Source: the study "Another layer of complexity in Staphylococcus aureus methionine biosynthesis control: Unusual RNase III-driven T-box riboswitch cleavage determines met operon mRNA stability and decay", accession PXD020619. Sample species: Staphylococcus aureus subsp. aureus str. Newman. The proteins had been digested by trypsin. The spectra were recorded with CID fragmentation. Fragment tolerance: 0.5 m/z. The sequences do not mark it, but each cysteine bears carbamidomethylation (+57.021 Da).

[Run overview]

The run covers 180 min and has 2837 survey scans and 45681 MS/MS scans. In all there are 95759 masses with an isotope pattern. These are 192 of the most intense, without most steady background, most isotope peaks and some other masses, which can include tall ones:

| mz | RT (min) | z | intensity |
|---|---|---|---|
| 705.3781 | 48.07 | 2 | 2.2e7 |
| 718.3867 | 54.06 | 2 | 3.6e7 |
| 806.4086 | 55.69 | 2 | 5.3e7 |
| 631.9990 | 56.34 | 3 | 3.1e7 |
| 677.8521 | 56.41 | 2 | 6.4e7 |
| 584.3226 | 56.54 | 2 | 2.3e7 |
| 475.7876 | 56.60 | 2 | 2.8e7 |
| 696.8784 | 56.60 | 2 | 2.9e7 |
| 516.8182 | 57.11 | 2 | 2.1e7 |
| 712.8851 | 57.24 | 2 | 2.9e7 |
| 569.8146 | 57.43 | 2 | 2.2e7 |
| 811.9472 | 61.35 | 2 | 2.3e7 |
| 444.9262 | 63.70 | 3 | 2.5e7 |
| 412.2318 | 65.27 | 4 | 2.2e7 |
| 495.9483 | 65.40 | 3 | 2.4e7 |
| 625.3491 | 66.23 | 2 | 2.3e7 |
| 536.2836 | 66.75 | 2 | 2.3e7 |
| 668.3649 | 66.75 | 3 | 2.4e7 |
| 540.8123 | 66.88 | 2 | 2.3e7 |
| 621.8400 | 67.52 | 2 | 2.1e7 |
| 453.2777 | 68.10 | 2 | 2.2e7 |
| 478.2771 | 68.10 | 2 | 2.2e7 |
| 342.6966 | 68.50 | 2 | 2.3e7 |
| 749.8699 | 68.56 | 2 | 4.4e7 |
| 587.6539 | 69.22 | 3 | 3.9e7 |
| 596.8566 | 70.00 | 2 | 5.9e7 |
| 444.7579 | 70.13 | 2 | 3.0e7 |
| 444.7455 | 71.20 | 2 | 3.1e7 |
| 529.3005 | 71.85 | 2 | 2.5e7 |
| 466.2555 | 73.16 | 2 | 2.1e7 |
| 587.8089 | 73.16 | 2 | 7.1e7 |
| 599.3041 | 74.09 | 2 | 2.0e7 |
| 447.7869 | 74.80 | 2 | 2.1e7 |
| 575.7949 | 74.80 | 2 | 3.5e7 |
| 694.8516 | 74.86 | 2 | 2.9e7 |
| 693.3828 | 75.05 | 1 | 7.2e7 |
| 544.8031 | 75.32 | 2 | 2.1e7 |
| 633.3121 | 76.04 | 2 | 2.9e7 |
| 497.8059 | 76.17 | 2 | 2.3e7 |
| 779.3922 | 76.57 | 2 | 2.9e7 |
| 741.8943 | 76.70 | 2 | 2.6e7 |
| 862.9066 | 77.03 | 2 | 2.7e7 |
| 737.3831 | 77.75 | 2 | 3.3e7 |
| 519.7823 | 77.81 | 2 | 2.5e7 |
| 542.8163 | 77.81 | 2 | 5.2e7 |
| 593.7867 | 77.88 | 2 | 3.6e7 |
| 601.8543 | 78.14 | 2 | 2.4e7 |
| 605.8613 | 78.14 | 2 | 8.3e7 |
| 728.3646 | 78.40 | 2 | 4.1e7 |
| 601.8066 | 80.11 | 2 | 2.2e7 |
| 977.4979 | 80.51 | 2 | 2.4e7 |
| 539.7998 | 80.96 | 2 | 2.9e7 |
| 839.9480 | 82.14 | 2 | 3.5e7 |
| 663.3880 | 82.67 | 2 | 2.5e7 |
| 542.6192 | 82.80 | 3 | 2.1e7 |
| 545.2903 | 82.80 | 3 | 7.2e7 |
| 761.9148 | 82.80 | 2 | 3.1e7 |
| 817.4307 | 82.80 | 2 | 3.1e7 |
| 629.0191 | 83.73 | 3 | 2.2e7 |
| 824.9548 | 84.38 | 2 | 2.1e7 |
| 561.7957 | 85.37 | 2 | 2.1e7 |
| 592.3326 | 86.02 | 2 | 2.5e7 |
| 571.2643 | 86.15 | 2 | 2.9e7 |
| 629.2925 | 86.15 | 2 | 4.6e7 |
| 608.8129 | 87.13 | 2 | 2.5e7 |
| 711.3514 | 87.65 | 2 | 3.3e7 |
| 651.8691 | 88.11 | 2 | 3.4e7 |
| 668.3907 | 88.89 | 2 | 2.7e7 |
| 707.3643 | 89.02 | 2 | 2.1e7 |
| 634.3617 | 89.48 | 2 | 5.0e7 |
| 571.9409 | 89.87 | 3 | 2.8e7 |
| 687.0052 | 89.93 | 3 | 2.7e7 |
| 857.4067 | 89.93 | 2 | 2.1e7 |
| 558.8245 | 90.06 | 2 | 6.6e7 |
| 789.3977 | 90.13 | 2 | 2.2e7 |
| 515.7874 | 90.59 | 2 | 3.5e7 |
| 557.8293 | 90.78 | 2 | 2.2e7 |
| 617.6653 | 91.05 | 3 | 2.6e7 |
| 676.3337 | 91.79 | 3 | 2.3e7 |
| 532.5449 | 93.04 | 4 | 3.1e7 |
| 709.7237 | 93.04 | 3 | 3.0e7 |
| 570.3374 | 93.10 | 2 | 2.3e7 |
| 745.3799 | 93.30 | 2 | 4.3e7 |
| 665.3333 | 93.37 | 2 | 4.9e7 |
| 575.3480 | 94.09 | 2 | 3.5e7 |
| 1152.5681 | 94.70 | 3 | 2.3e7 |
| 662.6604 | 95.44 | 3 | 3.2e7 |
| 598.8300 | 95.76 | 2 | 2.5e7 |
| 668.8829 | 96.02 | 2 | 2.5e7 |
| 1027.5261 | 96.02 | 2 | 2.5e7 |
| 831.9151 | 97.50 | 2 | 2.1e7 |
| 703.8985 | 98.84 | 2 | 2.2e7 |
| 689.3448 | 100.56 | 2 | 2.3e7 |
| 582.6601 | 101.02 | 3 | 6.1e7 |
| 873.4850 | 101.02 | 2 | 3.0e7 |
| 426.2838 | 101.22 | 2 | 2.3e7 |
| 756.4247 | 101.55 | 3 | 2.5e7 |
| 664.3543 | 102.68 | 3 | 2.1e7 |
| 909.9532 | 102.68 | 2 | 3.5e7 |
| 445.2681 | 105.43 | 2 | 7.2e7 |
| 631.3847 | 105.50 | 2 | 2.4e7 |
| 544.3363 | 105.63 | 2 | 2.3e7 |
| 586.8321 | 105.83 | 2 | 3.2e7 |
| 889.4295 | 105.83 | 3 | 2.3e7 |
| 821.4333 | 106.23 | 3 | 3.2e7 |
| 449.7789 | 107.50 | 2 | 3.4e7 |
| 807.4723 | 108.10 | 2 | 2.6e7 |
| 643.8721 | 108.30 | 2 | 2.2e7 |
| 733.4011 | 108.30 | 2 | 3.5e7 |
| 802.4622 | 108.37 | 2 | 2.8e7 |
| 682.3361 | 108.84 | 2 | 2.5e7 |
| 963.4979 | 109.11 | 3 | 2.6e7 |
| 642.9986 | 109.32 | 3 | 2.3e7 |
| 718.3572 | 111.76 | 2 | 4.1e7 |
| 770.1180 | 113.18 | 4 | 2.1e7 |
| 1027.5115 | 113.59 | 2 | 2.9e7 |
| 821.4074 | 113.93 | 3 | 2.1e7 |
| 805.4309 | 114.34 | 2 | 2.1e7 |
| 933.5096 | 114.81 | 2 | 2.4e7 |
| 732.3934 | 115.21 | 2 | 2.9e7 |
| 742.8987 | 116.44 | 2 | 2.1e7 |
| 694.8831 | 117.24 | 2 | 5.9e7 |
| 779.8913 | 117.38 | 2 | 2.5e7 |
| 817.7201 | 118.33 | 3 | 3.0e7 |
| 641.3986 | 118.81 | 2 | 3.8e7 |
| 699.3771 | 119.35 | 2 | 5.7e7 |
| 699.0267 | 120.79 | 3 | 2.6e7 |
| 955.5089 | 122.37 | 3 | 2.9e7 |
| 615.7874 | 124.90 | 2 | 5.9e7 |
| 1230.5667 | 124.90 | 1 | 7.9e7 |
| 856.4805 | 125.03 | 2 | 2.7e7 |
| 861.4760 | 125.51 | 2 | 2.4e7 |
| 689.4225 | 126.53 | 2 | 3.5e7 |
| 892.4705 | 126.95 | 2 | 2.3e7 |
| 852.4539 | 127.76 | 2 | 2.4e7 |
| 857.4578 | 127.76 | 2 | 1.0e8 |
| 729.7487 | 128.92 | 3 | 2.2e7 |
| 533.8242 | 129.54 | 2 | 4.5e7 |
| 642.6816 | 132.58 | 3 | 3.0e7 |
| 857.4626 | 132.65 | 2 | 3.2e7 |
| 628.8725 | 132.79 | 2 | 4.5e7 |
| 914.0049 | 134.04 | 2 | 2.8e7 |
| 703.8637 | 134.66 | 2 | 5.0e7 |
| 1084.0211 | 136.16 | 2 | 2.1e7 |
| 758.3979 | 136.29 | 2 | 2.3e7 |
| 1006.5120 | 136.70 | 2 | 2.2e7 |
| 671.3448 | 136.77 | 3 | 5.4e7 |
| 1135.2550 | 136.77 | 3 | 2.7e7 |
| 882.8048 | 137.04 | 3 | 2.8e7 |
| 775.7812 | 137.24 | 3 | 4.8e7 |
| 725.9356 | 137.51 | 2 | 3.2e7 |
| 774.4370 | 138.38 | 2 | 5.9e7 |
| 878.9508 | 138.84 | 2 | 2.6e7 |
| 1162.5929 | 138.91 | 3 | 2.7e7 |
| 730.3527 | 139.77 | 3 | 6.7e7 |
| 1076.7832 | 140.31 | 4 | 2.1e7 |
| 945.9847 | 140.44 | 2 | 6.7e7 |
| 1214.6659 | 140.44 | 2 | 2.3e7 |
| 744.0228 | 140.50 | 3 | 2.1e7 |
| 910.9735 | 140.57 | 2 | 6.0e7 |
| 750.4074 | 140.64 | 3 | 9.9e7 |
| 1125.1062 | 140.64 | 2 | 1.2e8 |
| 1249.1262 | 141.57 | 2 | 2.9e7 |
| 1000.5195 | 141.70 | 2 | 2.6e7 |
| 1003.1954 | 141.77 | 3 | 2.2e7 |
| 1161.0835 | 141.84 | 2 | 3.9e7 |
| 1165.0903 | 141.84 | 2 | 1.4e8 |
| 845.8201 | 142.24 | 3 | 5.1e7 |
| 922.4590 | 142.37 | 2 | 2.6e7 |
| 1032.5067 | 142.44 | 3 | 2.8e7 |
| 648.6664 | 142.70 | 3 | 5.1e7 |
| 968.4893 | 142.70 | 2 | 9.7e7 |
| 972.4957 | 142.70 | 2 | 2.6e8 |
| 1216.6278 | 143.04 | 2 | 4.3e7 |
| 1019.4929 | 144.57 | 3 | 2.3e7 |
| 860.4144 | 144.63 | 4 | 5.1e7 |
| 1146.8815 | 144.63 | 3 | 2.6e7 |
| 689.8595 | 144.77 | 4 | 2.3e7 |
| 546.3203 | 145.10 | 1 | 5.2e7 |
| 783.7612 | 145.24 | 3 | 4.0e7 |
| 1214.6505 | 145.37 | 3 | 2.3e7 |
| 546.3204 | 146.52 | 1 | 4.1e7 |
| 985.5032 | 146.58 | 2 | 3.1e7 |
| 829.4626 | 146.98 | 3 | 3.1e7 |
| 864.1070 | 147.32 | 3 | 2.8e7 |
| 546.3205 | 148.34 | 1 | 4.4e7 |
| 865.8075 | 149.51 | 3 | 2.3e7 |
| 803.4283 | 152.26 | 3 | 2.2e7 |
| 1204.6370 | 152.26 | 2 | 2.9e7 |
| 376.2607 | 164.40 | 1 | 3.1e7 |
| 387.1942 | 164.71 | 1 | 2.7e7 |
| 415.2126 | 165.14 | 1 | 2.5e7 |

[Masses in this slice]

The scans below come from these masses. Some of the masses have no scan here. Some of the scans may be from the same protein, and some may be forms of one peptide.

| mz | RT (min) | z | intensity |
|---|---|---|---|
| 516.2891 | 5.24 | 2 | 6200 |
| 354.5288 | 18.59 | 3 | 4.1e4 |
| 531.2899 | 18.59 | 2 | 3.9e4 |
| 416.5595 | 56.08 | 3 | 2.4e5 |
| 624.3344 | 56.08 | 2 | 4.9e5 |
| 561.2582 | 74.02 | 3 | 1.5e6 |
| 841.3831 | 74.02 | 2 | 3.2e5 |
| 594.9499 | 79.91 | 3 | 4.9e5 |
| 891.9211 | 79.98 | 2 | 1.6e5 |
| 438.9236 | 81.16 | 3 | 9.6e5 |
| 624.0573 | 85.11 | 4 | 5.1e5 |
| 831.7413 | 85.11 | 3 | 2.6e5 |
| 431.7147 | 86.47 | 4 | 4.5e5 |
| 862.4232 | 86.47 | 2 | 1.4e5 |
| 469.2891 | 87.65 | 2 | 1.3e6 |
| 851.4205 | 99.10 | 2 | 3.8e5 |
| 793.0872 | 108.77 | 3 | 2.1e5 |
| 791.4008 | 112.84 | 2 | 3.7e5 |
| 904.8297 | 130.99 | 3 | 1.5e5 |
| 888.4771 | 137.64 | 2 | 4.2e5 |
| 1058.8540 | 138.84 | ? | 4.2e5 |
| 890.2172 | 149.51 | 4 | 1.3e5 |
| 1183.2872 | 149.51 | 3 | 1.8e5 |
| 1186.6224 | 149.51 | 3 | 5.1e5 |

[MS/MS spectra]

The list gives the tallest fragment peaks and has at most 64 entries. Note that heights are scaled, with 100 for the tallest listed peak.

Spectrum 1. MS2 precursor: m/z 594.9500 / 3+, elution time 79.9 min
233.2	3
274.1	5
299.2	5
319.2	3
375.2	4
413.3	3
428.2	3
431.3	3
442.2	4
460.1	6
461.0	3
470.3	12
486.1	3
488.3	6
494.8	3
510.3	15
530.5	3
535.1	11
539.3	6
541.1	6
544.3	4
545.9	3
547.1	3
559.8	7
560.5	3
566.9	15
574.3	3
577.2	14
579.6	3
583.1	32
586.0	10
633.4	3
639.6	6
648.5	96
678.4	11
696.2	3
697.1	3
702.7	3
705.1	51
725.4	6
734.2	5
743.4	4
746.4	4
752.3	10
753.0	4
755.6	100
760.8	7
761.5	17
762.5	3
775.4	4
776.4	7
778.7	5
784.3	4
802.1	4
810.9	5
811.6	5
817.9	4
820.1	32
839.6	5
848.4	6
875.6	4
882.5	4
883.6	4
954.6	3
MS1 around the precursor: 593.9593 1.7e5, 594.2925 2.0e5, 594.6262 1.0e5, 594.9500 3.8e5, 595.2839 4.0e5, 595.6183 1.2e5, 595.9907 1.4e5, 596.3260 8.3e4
Best match: SGETIYIHGFSYENR(+10) [secure]
Source protein: Uncharacterized protein (NWMN_1736, A0A0H3K974)
Annotation:
  274.1 b3+
  299.2 y2+
  375.2 b4+
  428.2 y3+
  470.3 b5-H2O+ or y11+++
  488.3 b5+
  510.3 y8++
  566.9 y9++
  648.5 y10++
  678.4 y5+ or b12++
  705.1 y11++
  755.6 y12++
  820.1 y13++

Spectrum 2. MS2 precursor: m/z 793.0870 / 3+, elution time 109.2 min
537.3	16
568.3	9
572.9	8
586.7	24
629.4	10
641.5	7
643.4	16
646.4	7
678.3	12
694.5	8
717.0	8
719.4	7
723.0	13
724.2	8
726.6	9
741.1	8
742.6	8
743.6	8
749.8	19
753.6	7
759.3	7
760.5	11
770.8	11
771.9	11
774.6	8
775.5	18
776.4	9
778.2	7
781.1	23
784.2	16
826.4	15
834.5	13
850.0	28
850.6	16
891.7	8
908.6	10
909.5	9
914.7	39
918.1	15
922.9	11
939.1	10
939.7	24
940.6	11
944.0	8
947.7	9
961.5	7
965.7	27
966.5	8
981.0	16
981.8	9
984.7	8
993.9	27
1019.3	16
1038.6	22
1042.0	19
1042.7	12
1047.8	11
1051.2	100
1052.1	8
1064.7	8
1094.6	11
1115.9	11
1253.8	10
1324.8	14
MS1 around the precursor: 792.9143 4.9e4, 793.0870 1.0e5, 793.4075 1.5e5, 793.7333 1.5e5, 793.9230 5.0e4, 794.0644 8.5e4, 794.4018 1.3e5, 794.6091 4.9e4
Best match: FEDGTEVTPALLVESGVVK(+8)NEK(+8) [uncertain]
Source protein: Large ribosomal subunit protein uL15 (rplO, A6QJ73), if the peptide is right
Annotation:
  742.6 b14-H2O++
  778.2 b7+
  850.0 y16++
  914.7 y17++
  984.7 y19-H2O++
  993.9 y19++
  1047.8 b20++
  1051.2 y20++
  1115.9 y21++

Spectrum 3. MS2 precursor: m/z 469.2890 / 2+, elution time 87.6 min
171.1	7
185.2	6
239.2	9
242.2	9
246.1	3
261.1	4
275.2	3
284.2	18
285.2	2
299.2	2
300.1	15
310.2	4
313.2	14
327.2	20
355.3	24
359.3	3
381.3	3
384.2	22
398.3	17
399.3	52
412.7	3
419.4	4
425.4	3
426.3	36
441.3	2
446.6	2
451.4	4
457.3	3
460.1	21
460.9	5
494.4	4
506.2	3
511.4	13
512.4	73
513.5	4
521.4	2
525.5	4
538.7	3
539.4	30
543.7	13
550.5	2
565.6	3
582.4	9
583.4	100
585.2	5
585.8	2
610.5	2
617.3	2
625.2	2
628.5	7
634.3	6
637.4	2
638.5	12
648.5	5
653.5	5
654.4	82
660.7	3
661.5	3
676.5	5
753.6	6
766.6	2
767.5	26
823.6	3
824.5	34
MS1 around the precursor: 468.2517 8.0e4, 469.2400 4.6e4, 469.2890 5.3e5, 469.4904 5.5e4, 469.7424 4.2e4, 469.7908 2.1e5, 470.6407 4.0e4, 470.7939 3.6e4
Best match: IGLAALVDR(+10) [secure]
Source protein: Bifunctional protein PyrR (pyrR, A6QG99)
Annotation:
  171.1 b2+
  185.2 y1+
  284.2 b3+
  300.1 y2+
  355.3 b4+
  381.3 y3-H2O+
  384.2 y7++
  398.3 a5+
  399.3 y3+
  426.3 b5+
  460.1 prec-H2O++
  494.4 y4-H2O+
  511.4 a6+
  512.4 y4+
  513.5 y4+ M+1
  521.4 b6-H2O+
  539.4 b6+
  583.4 y5+
  610.5 a7+
  637.4 y6-NH3+
  638.5 b7+
  654.4 y6+
  753.6 b8+
  767.5 y7+
  824.5 y8+

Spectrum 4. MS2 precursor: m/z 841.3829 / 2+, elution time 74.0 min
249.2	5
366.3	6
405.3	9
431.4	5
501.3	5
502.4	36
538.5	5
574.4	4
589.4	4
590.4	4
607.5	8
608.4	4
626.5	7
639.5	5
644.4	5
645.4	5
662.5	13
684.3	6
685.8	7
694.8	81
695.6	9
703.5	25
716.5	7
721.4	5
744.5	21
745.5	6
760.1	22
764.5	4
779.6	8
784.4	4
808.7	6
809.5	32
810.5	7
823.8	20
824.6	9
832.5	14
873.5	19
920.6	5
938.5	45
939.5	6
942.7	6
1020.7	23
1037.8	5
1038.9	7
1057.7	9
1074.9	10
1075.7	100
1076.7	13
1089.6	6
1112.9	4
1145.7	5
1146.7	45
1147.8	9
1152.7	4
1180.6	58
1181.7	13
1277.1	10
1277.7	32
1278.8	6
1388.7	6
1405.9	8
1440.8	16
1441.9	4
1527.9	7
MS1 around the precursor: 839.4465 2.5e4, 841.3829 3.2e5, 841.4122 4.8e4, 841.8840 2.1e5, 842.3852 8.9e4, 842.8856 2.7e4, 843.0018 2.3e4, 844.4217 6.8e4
Best match: YLQMAHEFCPYSK(+8) [secure]
Source protein: Organic hydroperoxide resistance protein-like (SAV0828, Q99VH8)
Annotation:
  405.3 y3+ or b3+
  502.4 y4+
  538.5 y8++
  589.4 b5-H2O+
  607.5 b5+
  608.4 b5+ M+1
  644.4 y5-H2O+
  662.5 y5+
  703.5 y11++
  716.5 a6+
  744.5 b6+
  745.5 b6+ M+1
  760.1 y12++
  764.5 b12++
  809.5 y6+
  810.5 y6+ M+1
  832.5 prec-H2O++
  873.5 b7+
  920.6 y7-H2O+
  938.5 y7+
  939.5 y7+ M+1
  1020.7 b8+
  1057.7 y8-H2O+
  1075.7 y8+
  1076.7 y8+ M+1
  1146.7 y9+
  1147.8 y9+ M+1
  1152.7 a9+
  1180.6 b9+
  1181.7 b9+ M+1
  1277.7 y10+
  1278.8 y10+ M+1
  1388.7 y11-NH3+
  1405.9 y11+
  1440.8 b11+
  1441.9 b11+ M+1
  1527.9 b12+

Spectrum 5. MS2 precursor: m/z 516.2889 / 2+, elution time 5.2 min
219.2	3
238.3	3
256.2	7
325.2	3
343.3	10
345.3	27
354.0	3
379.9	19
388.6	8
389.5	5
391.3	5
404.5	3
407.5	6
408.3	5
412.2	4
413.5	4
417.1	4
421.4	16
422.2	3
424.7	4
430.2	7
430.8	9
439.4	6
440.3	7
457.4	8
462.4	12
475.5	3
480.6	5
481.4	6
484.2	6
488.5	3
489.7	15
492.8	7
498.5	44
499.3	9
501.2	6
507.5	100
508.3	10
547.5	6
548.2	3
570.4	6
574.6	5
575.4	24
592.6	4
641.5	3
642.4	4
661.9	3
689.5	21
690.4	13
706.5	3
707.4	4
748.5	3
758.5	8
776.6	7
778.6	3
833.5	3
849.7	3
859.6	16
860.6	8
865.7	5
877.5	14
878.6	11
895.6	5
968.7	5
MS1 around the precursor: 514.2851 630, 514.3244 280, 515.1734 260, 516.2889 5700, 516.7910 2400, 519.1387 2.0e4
Best match: R(+10)SHALNSTK(+8) [secure]
Source protein: Large ribosomal subunit protein bL28 (rpmB, A6QGC4)
Annotation:
  238.3 y2-H2O+
  256.2 y2+
  343.3 y3+
  345.3 b6++
  391.3 b3+
  440.3 y4-NH3+
  457.4 y4+
  462.4 b4+
  507.5 prec-H2O++
  547.5 a5+
  570.4 y5+
  575.4 b5+
  641.5 y6+
  689.5 b6+
  748.5 a7+
  758.5 b7-H2O+
  776.6 b7+
  859.6 b8-H2O+
  860.6 b8-H2O+ M+1
  877.5 b8+

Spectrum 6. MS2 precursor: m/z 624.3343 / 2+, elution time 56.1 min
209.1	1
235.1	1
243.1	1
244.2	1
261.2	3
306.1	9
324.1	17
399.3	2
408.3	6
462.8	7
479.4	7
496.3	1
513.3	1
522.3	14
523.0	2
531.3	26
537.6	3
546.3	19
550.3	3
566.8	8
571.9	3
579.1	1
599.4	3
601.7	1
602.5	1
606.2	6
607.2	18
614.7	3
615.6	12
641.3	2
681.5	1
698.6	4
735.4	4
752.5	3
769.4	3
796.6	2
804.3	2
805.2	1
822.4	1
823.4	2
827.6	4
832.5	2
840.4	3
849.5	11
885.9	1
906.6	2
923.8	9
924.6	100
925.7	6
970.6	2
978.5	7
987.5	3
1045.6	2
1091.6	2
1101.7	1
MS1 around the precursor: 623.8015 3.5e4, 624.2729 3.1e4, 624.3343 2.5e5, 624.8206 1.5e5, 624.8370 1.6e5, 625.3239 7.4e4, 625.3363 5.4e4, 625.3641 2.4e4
Best match: DAHPEVTLTVR(+10) [secure]
Source protein: Organic hydroperoxide resistance protein-like (SAV0828, Q99VH8)
Annotation:
  306.1 b3-H2O+
  324.1 b3+
  462.8 y8++
  522.3 a5+ or y9-H2O++
  531.3 y9++
  550.3 b5+
  566.8 y10++
  599.4 y5+
  615.6 prec-H2O++
  698.6 y6+
  827.6 y7+
  924.6 y8+
  925.7 y8+ M+1

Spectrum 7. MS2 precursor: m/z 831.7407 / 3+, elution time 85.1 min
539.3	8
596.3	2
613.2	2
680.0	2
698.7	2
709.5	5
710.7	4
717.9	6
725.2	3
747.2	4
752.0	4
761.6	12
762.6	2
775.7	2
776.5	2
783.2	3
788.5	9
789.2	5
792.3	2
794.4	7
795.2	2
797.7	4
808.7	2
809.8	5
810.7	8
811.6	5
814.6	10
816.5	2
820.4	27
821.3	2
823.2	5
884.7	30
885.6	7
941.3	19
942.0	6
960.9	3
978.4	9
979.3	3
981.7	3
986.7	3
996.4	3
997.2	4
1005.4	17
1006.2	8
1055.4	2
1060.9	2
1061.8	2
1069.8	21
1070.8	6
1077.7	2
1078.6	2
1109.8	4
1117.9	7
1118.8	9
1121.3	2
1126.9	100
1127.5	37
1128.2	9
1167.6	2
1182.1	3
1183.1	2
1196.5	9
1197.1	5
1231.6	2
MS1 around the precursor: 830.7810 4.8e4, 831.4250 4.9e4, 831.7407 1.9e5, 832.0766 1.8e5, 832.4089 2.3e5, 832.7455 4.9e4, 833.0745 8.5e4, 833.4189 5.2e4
Best match: LQNEQIFVYVCHGNHDPLSSK(+8) [secure]
Source protein: Uncharacterized protein (NWMN_1736, A0A0H3K974)
Annotation:
  539.3 y5+
  613.2 b5+
  761.6 y13++
  810.7 y14++
  884.7 y15++
  941.3 y16++
  978.4 b16++
  1005.4 y17++
  1069.8 y18++
  1126.9 y19++ or b19++

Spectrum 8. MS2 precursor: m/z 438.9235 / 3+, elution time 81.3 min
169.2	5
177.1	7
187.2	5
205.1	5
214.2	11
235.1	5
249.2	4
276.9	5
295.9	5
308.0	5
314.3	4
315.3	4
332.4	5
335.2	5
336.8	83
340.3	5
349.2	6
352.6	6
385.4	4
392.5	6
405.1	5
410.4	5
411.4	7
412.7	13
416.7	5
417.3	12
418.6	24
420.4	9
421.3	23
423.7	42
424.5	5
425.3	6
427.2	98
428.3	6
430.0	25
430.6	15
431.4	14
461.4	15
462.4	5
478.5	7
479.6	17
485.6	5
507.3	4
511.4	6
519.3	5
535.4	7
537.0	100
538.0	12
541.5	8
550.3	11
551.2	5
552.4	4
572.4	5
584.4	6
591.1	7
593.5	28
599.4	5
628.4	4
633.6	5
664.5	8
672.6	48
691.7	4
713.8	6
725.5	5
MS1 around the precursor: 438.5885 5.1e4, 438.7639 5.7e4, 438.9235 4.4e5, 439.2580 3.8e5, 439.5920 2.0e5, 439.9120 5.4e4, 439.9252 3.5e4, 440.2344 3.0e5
Best match: not identified

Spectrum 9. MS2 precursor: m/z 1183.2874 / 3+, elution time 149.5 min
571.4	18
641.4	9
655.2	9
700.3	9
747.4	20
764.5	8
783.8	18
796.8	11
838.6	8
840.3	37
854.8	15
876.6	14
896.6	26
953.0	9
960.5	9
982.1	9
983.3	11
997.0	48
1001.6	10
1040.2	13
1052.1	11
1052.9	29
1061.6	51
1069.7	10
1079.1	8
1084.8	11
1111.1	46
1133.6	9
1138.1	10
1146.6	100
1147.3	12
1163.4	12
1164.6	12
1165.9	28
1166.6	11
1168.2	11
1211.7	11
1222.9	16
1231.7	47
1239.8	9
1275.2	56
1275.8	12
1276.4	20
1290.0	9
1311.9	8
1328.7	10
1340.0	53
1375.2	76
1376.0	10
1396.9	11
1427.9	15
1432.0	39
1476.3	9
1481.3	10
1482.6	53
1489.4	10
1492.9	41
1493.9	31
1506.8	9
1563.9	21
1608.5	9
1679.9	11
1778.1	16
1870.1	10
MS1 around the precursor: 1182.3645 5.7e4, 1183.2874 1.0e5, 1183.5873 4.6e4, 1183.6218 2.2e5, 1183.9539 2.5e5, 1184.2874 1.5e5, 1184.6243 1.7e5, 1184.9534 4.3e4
Best match: ATSYYTLAESLGAVESLISVPALMTHASIPADIR [probable]
Source protein: Cystathionine gamma-synthase (metB, A0A0H3K724)
Annotation:
  571.4 y5+
  783.8 y23+++
  796.8 y15++
  840.3 y16++
  896.6 y17++
  953.0 y18++
  997.0 y19++
  1061.6 y20++
  1111.1 y21++
  1146.6 y22++
  1165.9 y23-H2O++
  1211.7 y11+
  1239.8 b12-H2O+
  1275.2 y25++
  1328.7 b13+
  1375.2 y27++
  1427.9 b14+
  1489.4 b29++
  1492.9 y14+
  1493.9 y14+ M+1
  1870.1 b18+

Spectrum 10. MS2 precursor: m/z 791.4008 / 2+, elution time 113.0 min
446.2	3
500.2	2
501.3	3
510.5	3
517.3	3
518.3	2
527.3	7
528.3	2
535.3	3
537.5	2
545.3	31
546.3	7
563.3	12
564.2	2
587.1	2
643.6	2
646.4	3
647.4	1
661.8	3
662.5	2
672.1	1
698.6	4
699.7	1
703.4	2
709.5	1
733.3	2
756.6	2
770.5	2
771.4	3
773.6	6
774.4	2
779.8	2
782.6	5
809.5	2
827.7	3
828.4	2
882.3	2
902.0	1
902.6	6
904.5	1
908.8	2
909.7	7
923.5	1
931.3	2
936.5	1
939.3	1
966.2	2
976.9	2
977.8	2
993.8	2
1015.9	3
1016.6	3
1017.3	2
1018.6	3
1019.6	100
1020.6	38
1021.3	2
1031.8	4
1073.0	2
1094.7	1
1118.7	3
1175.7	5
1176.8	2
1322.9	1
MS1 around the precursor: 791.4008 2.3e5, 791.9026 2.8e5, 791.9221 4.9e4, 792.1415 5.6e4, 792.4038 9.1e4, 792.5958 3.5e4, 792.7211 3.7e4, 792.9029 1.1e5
Best match: TGTFGVPEFGTGFVR(+10) [secure]
Source protein: DNA polymerase III PolC-type (polC, A6QGG4)
Annotation:
  446.2 b5-H2O+
  510.5 y9++
  535.3 a6+
  545.3 b6-H2O+
  563.3 b6+
  564.2 b6+ M+1
  646.4 y6+
  647.4 y6+ M+1
  771.4 b8-H2O+
  782.6 prec-H2O++
  936.5 b9+
  1019.6 y9+
  1020.6 y9+ M+1
  1118.7 y10+
  1175.7 y11+
  1176.8 y11+ M+1

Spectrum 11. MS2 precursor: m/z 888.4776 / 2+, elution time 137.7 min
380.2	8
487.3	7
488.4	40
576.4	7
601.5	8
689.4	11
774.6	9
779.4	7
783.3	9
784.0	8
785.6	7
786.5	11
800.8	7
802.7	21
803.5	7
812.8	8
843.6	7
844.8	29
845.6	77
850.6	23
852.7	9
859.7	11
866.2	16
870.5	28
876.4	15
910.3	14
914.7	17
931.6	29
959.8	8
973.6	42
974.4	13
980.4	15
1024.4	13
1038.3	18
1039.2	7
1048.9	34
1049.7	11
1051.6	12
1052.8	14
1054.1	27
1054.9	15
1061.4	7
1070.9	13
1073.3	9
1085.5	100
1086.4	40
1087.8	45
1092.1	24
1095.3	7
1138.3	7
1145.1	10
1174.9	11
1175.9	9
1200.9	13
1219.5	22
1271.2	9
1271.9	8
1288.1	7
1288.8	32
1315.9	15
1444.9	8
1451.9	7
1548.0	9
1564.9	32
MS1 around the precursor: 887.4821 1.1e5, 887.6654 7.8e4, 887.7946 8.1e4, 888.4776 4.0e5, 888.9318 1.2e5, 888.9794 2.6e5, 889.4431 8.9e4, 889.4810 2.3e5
Best match: AFLEDLNQPFIYIGK(+8) [secure]
Source protein: Peptidase M22, glycoprotease (NWMN_1958, A0A0H3KHW1)
Annotation:
  487.3 y8++
  488.4 y4+
  576.4 b5+
  601.5 y5+
  689.4 b6+
  779.4 y13++
  785.6 b7-H2O+
  786.5 b7-NH3+
  803.5 b7+
  845.6 y7+
  931.6 b8+
  973.6 y8+
  974.4 y8+ M+1
  1087.8 y9+
  1200.9 y10+
  1271.9 b11-NH3+
  1288.8 b11+
  1315.9 y11+
  1444.9 y12+
  1451.9 b12+
  1548.0 b13-NH3+
  1564.9 b13+

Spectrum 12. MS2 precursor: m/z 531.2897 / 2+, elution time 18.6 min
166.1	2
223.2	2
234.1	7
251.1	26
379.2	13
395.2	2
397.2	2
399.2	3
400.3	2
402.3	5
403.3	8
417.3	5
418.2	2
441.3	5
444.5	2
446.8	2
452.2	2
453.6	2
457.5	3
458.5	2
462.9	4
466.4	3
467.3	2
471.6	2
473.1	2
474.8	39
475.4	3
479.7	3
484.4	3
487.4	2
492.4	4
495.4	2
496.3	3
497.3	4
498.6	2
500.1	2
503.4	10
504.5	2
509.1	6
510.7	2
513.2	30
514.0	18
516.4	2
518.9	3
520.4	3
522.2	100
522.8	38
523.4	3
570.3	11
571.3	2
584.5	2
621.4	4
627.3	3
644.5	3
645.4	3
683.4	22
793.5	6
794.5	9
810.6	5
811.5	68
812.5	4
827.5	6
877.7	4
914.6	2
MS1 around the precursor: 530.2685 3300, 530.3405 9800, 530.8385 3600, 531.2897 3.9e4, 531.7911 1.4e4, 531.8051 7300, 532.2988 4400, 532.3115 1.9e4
Best match: IHQIEQQR(+10) [secure]
Source protein: Bifunctional protein PyrR (pyrR, A6QG99)
Annotation:
  223.2 a2+
  251.1 b2+
  379.2 b3+
  441.3 y3+
  474.8 y7++
  492.4 b4+
  522.2 prec-H2O++
  570.3 y4+
  571.3 y4+ M+1
  621.4 b5+
  683.4 y5+
  793.5 y6-H2O+
  794.5 y6-NH3+
  811.5 y6+
  812.5 y6+ M+1

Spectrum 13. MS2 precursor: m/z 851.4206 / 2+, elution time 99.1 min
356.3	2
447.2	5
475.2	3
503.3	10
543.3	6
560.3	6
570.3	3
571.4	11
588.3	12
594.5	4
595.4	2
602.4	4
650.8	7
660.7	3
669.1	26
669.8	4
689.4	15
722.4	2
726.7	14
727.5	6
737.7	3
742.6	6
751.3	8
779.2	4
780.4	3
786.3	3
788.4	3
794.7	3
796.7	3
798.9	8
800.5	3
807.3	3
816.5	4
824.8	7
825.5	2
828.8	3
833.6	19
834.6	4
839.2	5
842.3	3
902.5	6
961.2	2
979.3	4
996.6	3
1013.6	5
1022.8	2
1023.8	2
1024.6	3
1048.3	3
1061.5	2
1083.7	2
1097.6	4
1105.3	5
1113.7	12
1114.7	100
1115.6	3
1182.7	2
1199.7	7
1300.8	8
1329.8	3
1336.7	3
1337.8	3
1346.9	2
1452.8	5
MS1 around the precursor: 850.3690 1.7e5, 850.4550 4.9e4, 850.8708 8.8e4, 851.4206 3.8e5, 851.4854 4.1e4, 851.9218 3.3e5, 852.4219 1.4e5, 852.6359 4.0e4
Best match: ISSNWPDNVSVFSNK(+8) [secure]
Source protein: Uncharacterized protein (NWMN_1736, A0A0H3K974)
Annotation:
  356.3 y3+
  503.3 y4+
  560.3 a5+
  570.3 b5-H2O+
  571.4 b5-NH3+
  588.3 b5+
  602.4 y5+
  689.4 y6+
  751.3 y13++
  788.4 y7+
  800.5 b7+
  902.5 y8+
  996.6 b9-NH3+
  1013.6 b9+
  1097.6 y10-NH3+
  1114.7 y10+
  1115.6 y10+ M+1
  1182.7 b11-NH3+
  1199.7 b11+
  1300.8 y11+

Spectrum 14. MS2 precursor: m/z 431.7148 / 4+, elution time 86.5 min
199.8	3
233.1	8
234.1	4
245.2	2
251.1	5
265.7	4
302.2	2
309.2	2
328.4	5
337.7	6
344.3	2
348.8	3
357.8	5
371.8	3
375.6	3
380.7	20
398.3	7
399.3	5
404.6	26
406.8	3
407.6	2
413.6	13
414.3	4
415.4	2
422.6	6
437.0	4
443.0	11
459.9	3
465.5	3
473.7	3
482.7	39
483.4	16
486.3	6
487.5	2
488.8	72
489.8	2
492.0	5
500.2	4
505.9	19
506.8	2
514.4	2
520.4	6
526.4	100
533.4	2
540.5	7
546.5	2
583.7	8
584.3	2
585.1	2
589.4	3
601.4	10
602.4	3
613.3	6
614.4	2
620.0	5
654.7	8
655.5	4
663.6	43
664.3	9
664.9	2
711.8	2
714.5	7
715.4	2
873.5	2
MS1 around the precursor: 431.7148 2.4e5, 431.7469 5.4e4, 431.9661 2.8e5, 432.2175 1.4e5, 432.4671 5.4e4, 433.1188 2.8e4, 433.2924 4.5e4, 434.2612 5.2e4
Best match: FIHCSDLHLDSPFK(+8) [secure]
Source protein: Uncharacterized protein (NWMN_1736, A0A0H3K974)
Annotation:
  233.1 a2+
  380.7 b6++
  398.3 b3+
  413.6 b10+++
  443.0 y11+++ or b11+++
  482.7 y8++
  486.3 y4+
  487.5 y4+ M+1
  488.8 y12+++
  505.9 b8++
  526.4 y13+++
  540.5 y9++
  601.4 y5+
  602.4 y5+ M+1
  664.3 y11++
  714.5 y6+
  715.4 y6+ M+1

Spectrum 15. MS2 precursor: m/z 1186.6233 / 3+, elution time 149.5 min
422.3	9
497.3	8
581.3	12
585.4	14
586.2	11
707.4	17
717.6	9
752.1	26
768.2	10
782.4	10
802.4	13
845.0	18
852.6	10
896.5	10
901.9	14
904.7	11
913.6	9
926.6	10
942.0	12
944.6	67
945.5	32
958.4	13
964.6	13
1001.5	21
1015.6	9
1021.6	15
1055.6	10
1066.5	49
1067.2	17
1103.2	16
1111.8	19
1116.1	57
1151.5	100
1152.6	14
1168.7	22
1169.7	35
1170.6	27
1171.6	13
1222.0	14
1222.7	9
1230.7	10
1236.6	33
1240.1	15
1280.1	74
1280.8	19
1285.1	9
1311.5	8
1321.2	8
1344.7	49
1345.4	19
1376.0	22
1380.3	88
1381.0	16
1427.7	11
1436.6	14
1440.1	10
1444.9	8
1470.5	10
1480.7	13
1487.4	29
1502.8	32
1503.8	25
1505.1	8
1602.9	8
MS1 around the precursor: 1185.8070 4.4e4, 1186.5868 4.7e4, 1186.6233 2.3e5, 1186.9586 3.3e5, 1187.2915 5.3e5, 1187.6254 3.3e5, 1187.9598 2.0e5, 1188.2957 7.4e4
Compared with scan 9, the neutral mass is about 10.01 Da heavier. Shared peaks include scan 9's b14+. Shifted by that mass, divided by the ion's charge: that scan's y5+ to 581.3, y14+ to 1502.8, y16++ to 845.0, y17++ to 901.9, y20++ to 1066.5.
Best match: ATSYYTLAESLGAVESLISVPALMTHASIPADIR(+10) [probable]
Source protein: Cystathionine gamma-synthase (metB, A0A0H3K724)
Annotation:
  581.3 y5+
  752.1 y14++
  782.4 b7-H2O+
  845.0 y16++
  852.6 y8+
  901.9 y17++
  926.6 b18-H2O++
  1001.5 y19++
  1066.5 y20++
  1151.5 y22++
  1236.6 y24++
  1280.1 y25++
  1285.1 b25++
  1344.7 y26++ or b26-H2O++
  1427.7 b14+
  1436.6 y28++
  1502.8 y14+
  1503.8 y14+ M+1

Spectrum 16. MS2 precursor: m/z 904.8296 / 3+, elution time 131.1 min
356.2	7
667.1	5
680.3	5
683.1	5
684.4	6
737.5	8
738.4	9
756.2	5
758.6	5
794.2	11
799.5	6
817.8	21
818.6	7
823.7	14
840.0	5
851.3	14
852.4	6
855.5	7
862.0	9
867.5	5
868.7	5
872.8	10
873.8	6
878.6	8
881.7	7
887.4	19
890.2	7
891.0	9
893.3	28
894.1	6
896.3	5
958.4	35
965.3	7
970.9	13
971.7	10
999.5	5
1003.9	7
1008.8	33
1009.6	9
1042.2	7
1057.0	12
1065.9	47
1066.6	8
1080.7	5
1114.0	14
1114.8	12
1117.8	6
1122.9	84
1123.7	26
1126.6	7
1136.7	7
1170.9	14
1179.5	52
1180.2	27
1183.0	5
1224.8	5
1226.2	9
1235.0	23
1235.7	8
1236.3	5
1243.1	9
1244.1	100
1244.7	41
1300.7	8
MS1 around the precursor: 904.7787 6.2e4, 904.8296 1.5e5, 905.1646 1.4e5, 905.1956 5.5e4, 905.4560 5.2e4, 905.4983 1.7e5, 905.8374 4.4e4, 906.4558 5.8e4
Best match: IIELNNTITNINNEINIIK(+8)ENEK(+8) [secure]
Source protein: Nuclease SbcCD subunit C (sbcC, A6QGP8)
Annotation:
  356.2 b3+
  737.5 y12++
  794.2 y13++
  851.3 y14++
  855.5 b15++
  958.4 y16++
  1008.8 y17++
  1065.9 y18++
  1122.9 y19++
  1126.6 b10+
  1179.5 y20++
  1244.1 y21++

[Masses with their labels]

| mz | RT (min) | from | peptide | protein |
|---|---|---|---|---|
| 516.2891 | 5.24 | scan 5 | R(+10)SHALNSTK(+8) | rpmB |
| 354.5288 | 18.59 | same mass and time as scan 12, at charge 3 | IHQIEQQR(+10) | pyrR |
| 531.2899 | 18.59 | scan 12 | IHQIEQQR(+10) | pyrR |
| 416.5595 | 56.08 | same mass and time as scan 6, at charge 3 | DAHPEVTLTVR(+10) | SAV0828 |
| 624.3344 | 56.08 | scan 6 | DAHPEVTLTVR(+10) | SAV0828 |
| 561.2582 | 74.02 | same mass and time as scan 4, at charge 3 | YLQMAHEFCPYSK(+8) | SAV0828 |
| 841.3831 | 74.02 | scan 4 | YLQMAHEFCPYSK(+8) | SAV0828 |
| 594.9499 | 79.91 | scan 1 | SGETIYIHGFSYENR(+10) | Uncharacterized protein (A0A0H3K974) |
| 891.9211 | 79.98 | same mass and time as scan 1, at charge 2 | SGETIYIHGFSYENR(+10) | Uncharacterized protein (A0A0H3K974) |
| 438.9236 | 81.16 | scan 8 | unknown | - |
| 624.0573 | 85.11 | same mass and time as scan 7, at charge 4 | LQNEQIFVYVCHGNHDPLSSK(+8) | Uncharacterized protein (A0A0H3K974) |
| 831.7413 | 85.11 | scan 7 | LQNEQIFVYVCHGNHDPLSSK(+8) | Uncharacterized protein (A0A0H3K974) |
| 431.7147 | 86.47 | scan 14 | FIHCSDLHLDSPFK(+8) | Uncharacterized protein (A0A0H3K974) |
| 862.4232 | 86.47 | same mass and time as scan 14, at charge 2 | FIHCSDLHLDSPFK(+8) | Uncharacterized protein (A0A0H3K974) |
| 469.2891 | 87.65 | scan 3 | IGLAALVDR(+10) | pyrR |
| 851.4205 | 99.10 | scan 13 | ISSNWPDNVSVFSNK(+8) | Uncharacterized protein (A0A0H3K974) |
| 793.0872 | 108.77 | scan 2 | FEDGTEVTPALLVESGVVK(+8)NEK(+8) (uncertain) | rplO, if the peptide is right |
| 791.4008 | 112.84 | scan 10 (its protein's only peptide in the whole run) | TGTFGVPEFGTGFVR(+10) | polC (rests on one peptide) |
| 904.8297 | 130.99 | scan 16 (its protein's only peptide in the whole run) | IIELNNTITNINNEINIIK(+8)ENEK(+8) | sbcC (rests on one peptide) |
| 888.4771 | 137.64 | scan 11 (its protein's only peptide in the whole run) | AFLEDLNQPFIYIGK(+8) | Peptidase M22, glycoprotease (A0A0H3KHW1) (rests on one peptide) |
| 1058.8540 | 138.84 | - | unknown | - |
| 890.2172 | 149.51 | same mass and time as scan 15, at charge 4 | ATSYYTLAESLGAVESLISVPALMTHASIPADIR(+10) | metB |
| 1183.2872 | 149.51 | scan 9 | ATSYYTLAESLGAVESLISVPALMTHASIPADIR | metB |
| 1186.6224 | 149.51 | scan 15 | ATSYYTLAESLGAVESLISVPALMTHASIPADIR(+10) | metB |

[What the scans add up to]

- Scans 1, 7, 13 and 14: 4 peptides of Uncharacterized protein (NWMN_1736, A0A0H3K974). These scans cover residues 4-17, 80-115 and 125-139 of its 398 residues.
- Scans 3 and 12: 2 peptides of Bifunctional protein PyrR (pyrR, A6QG99). These scans cover residues 53-60 and 127-135 of its 175 residues.
- Scans 4 and 6: 2 peptides of Organic hydroperoxide resistance protein-like (SAV0828, Q99VH8). These scans cover residues 70-80 and 112-124 of its 140 residues.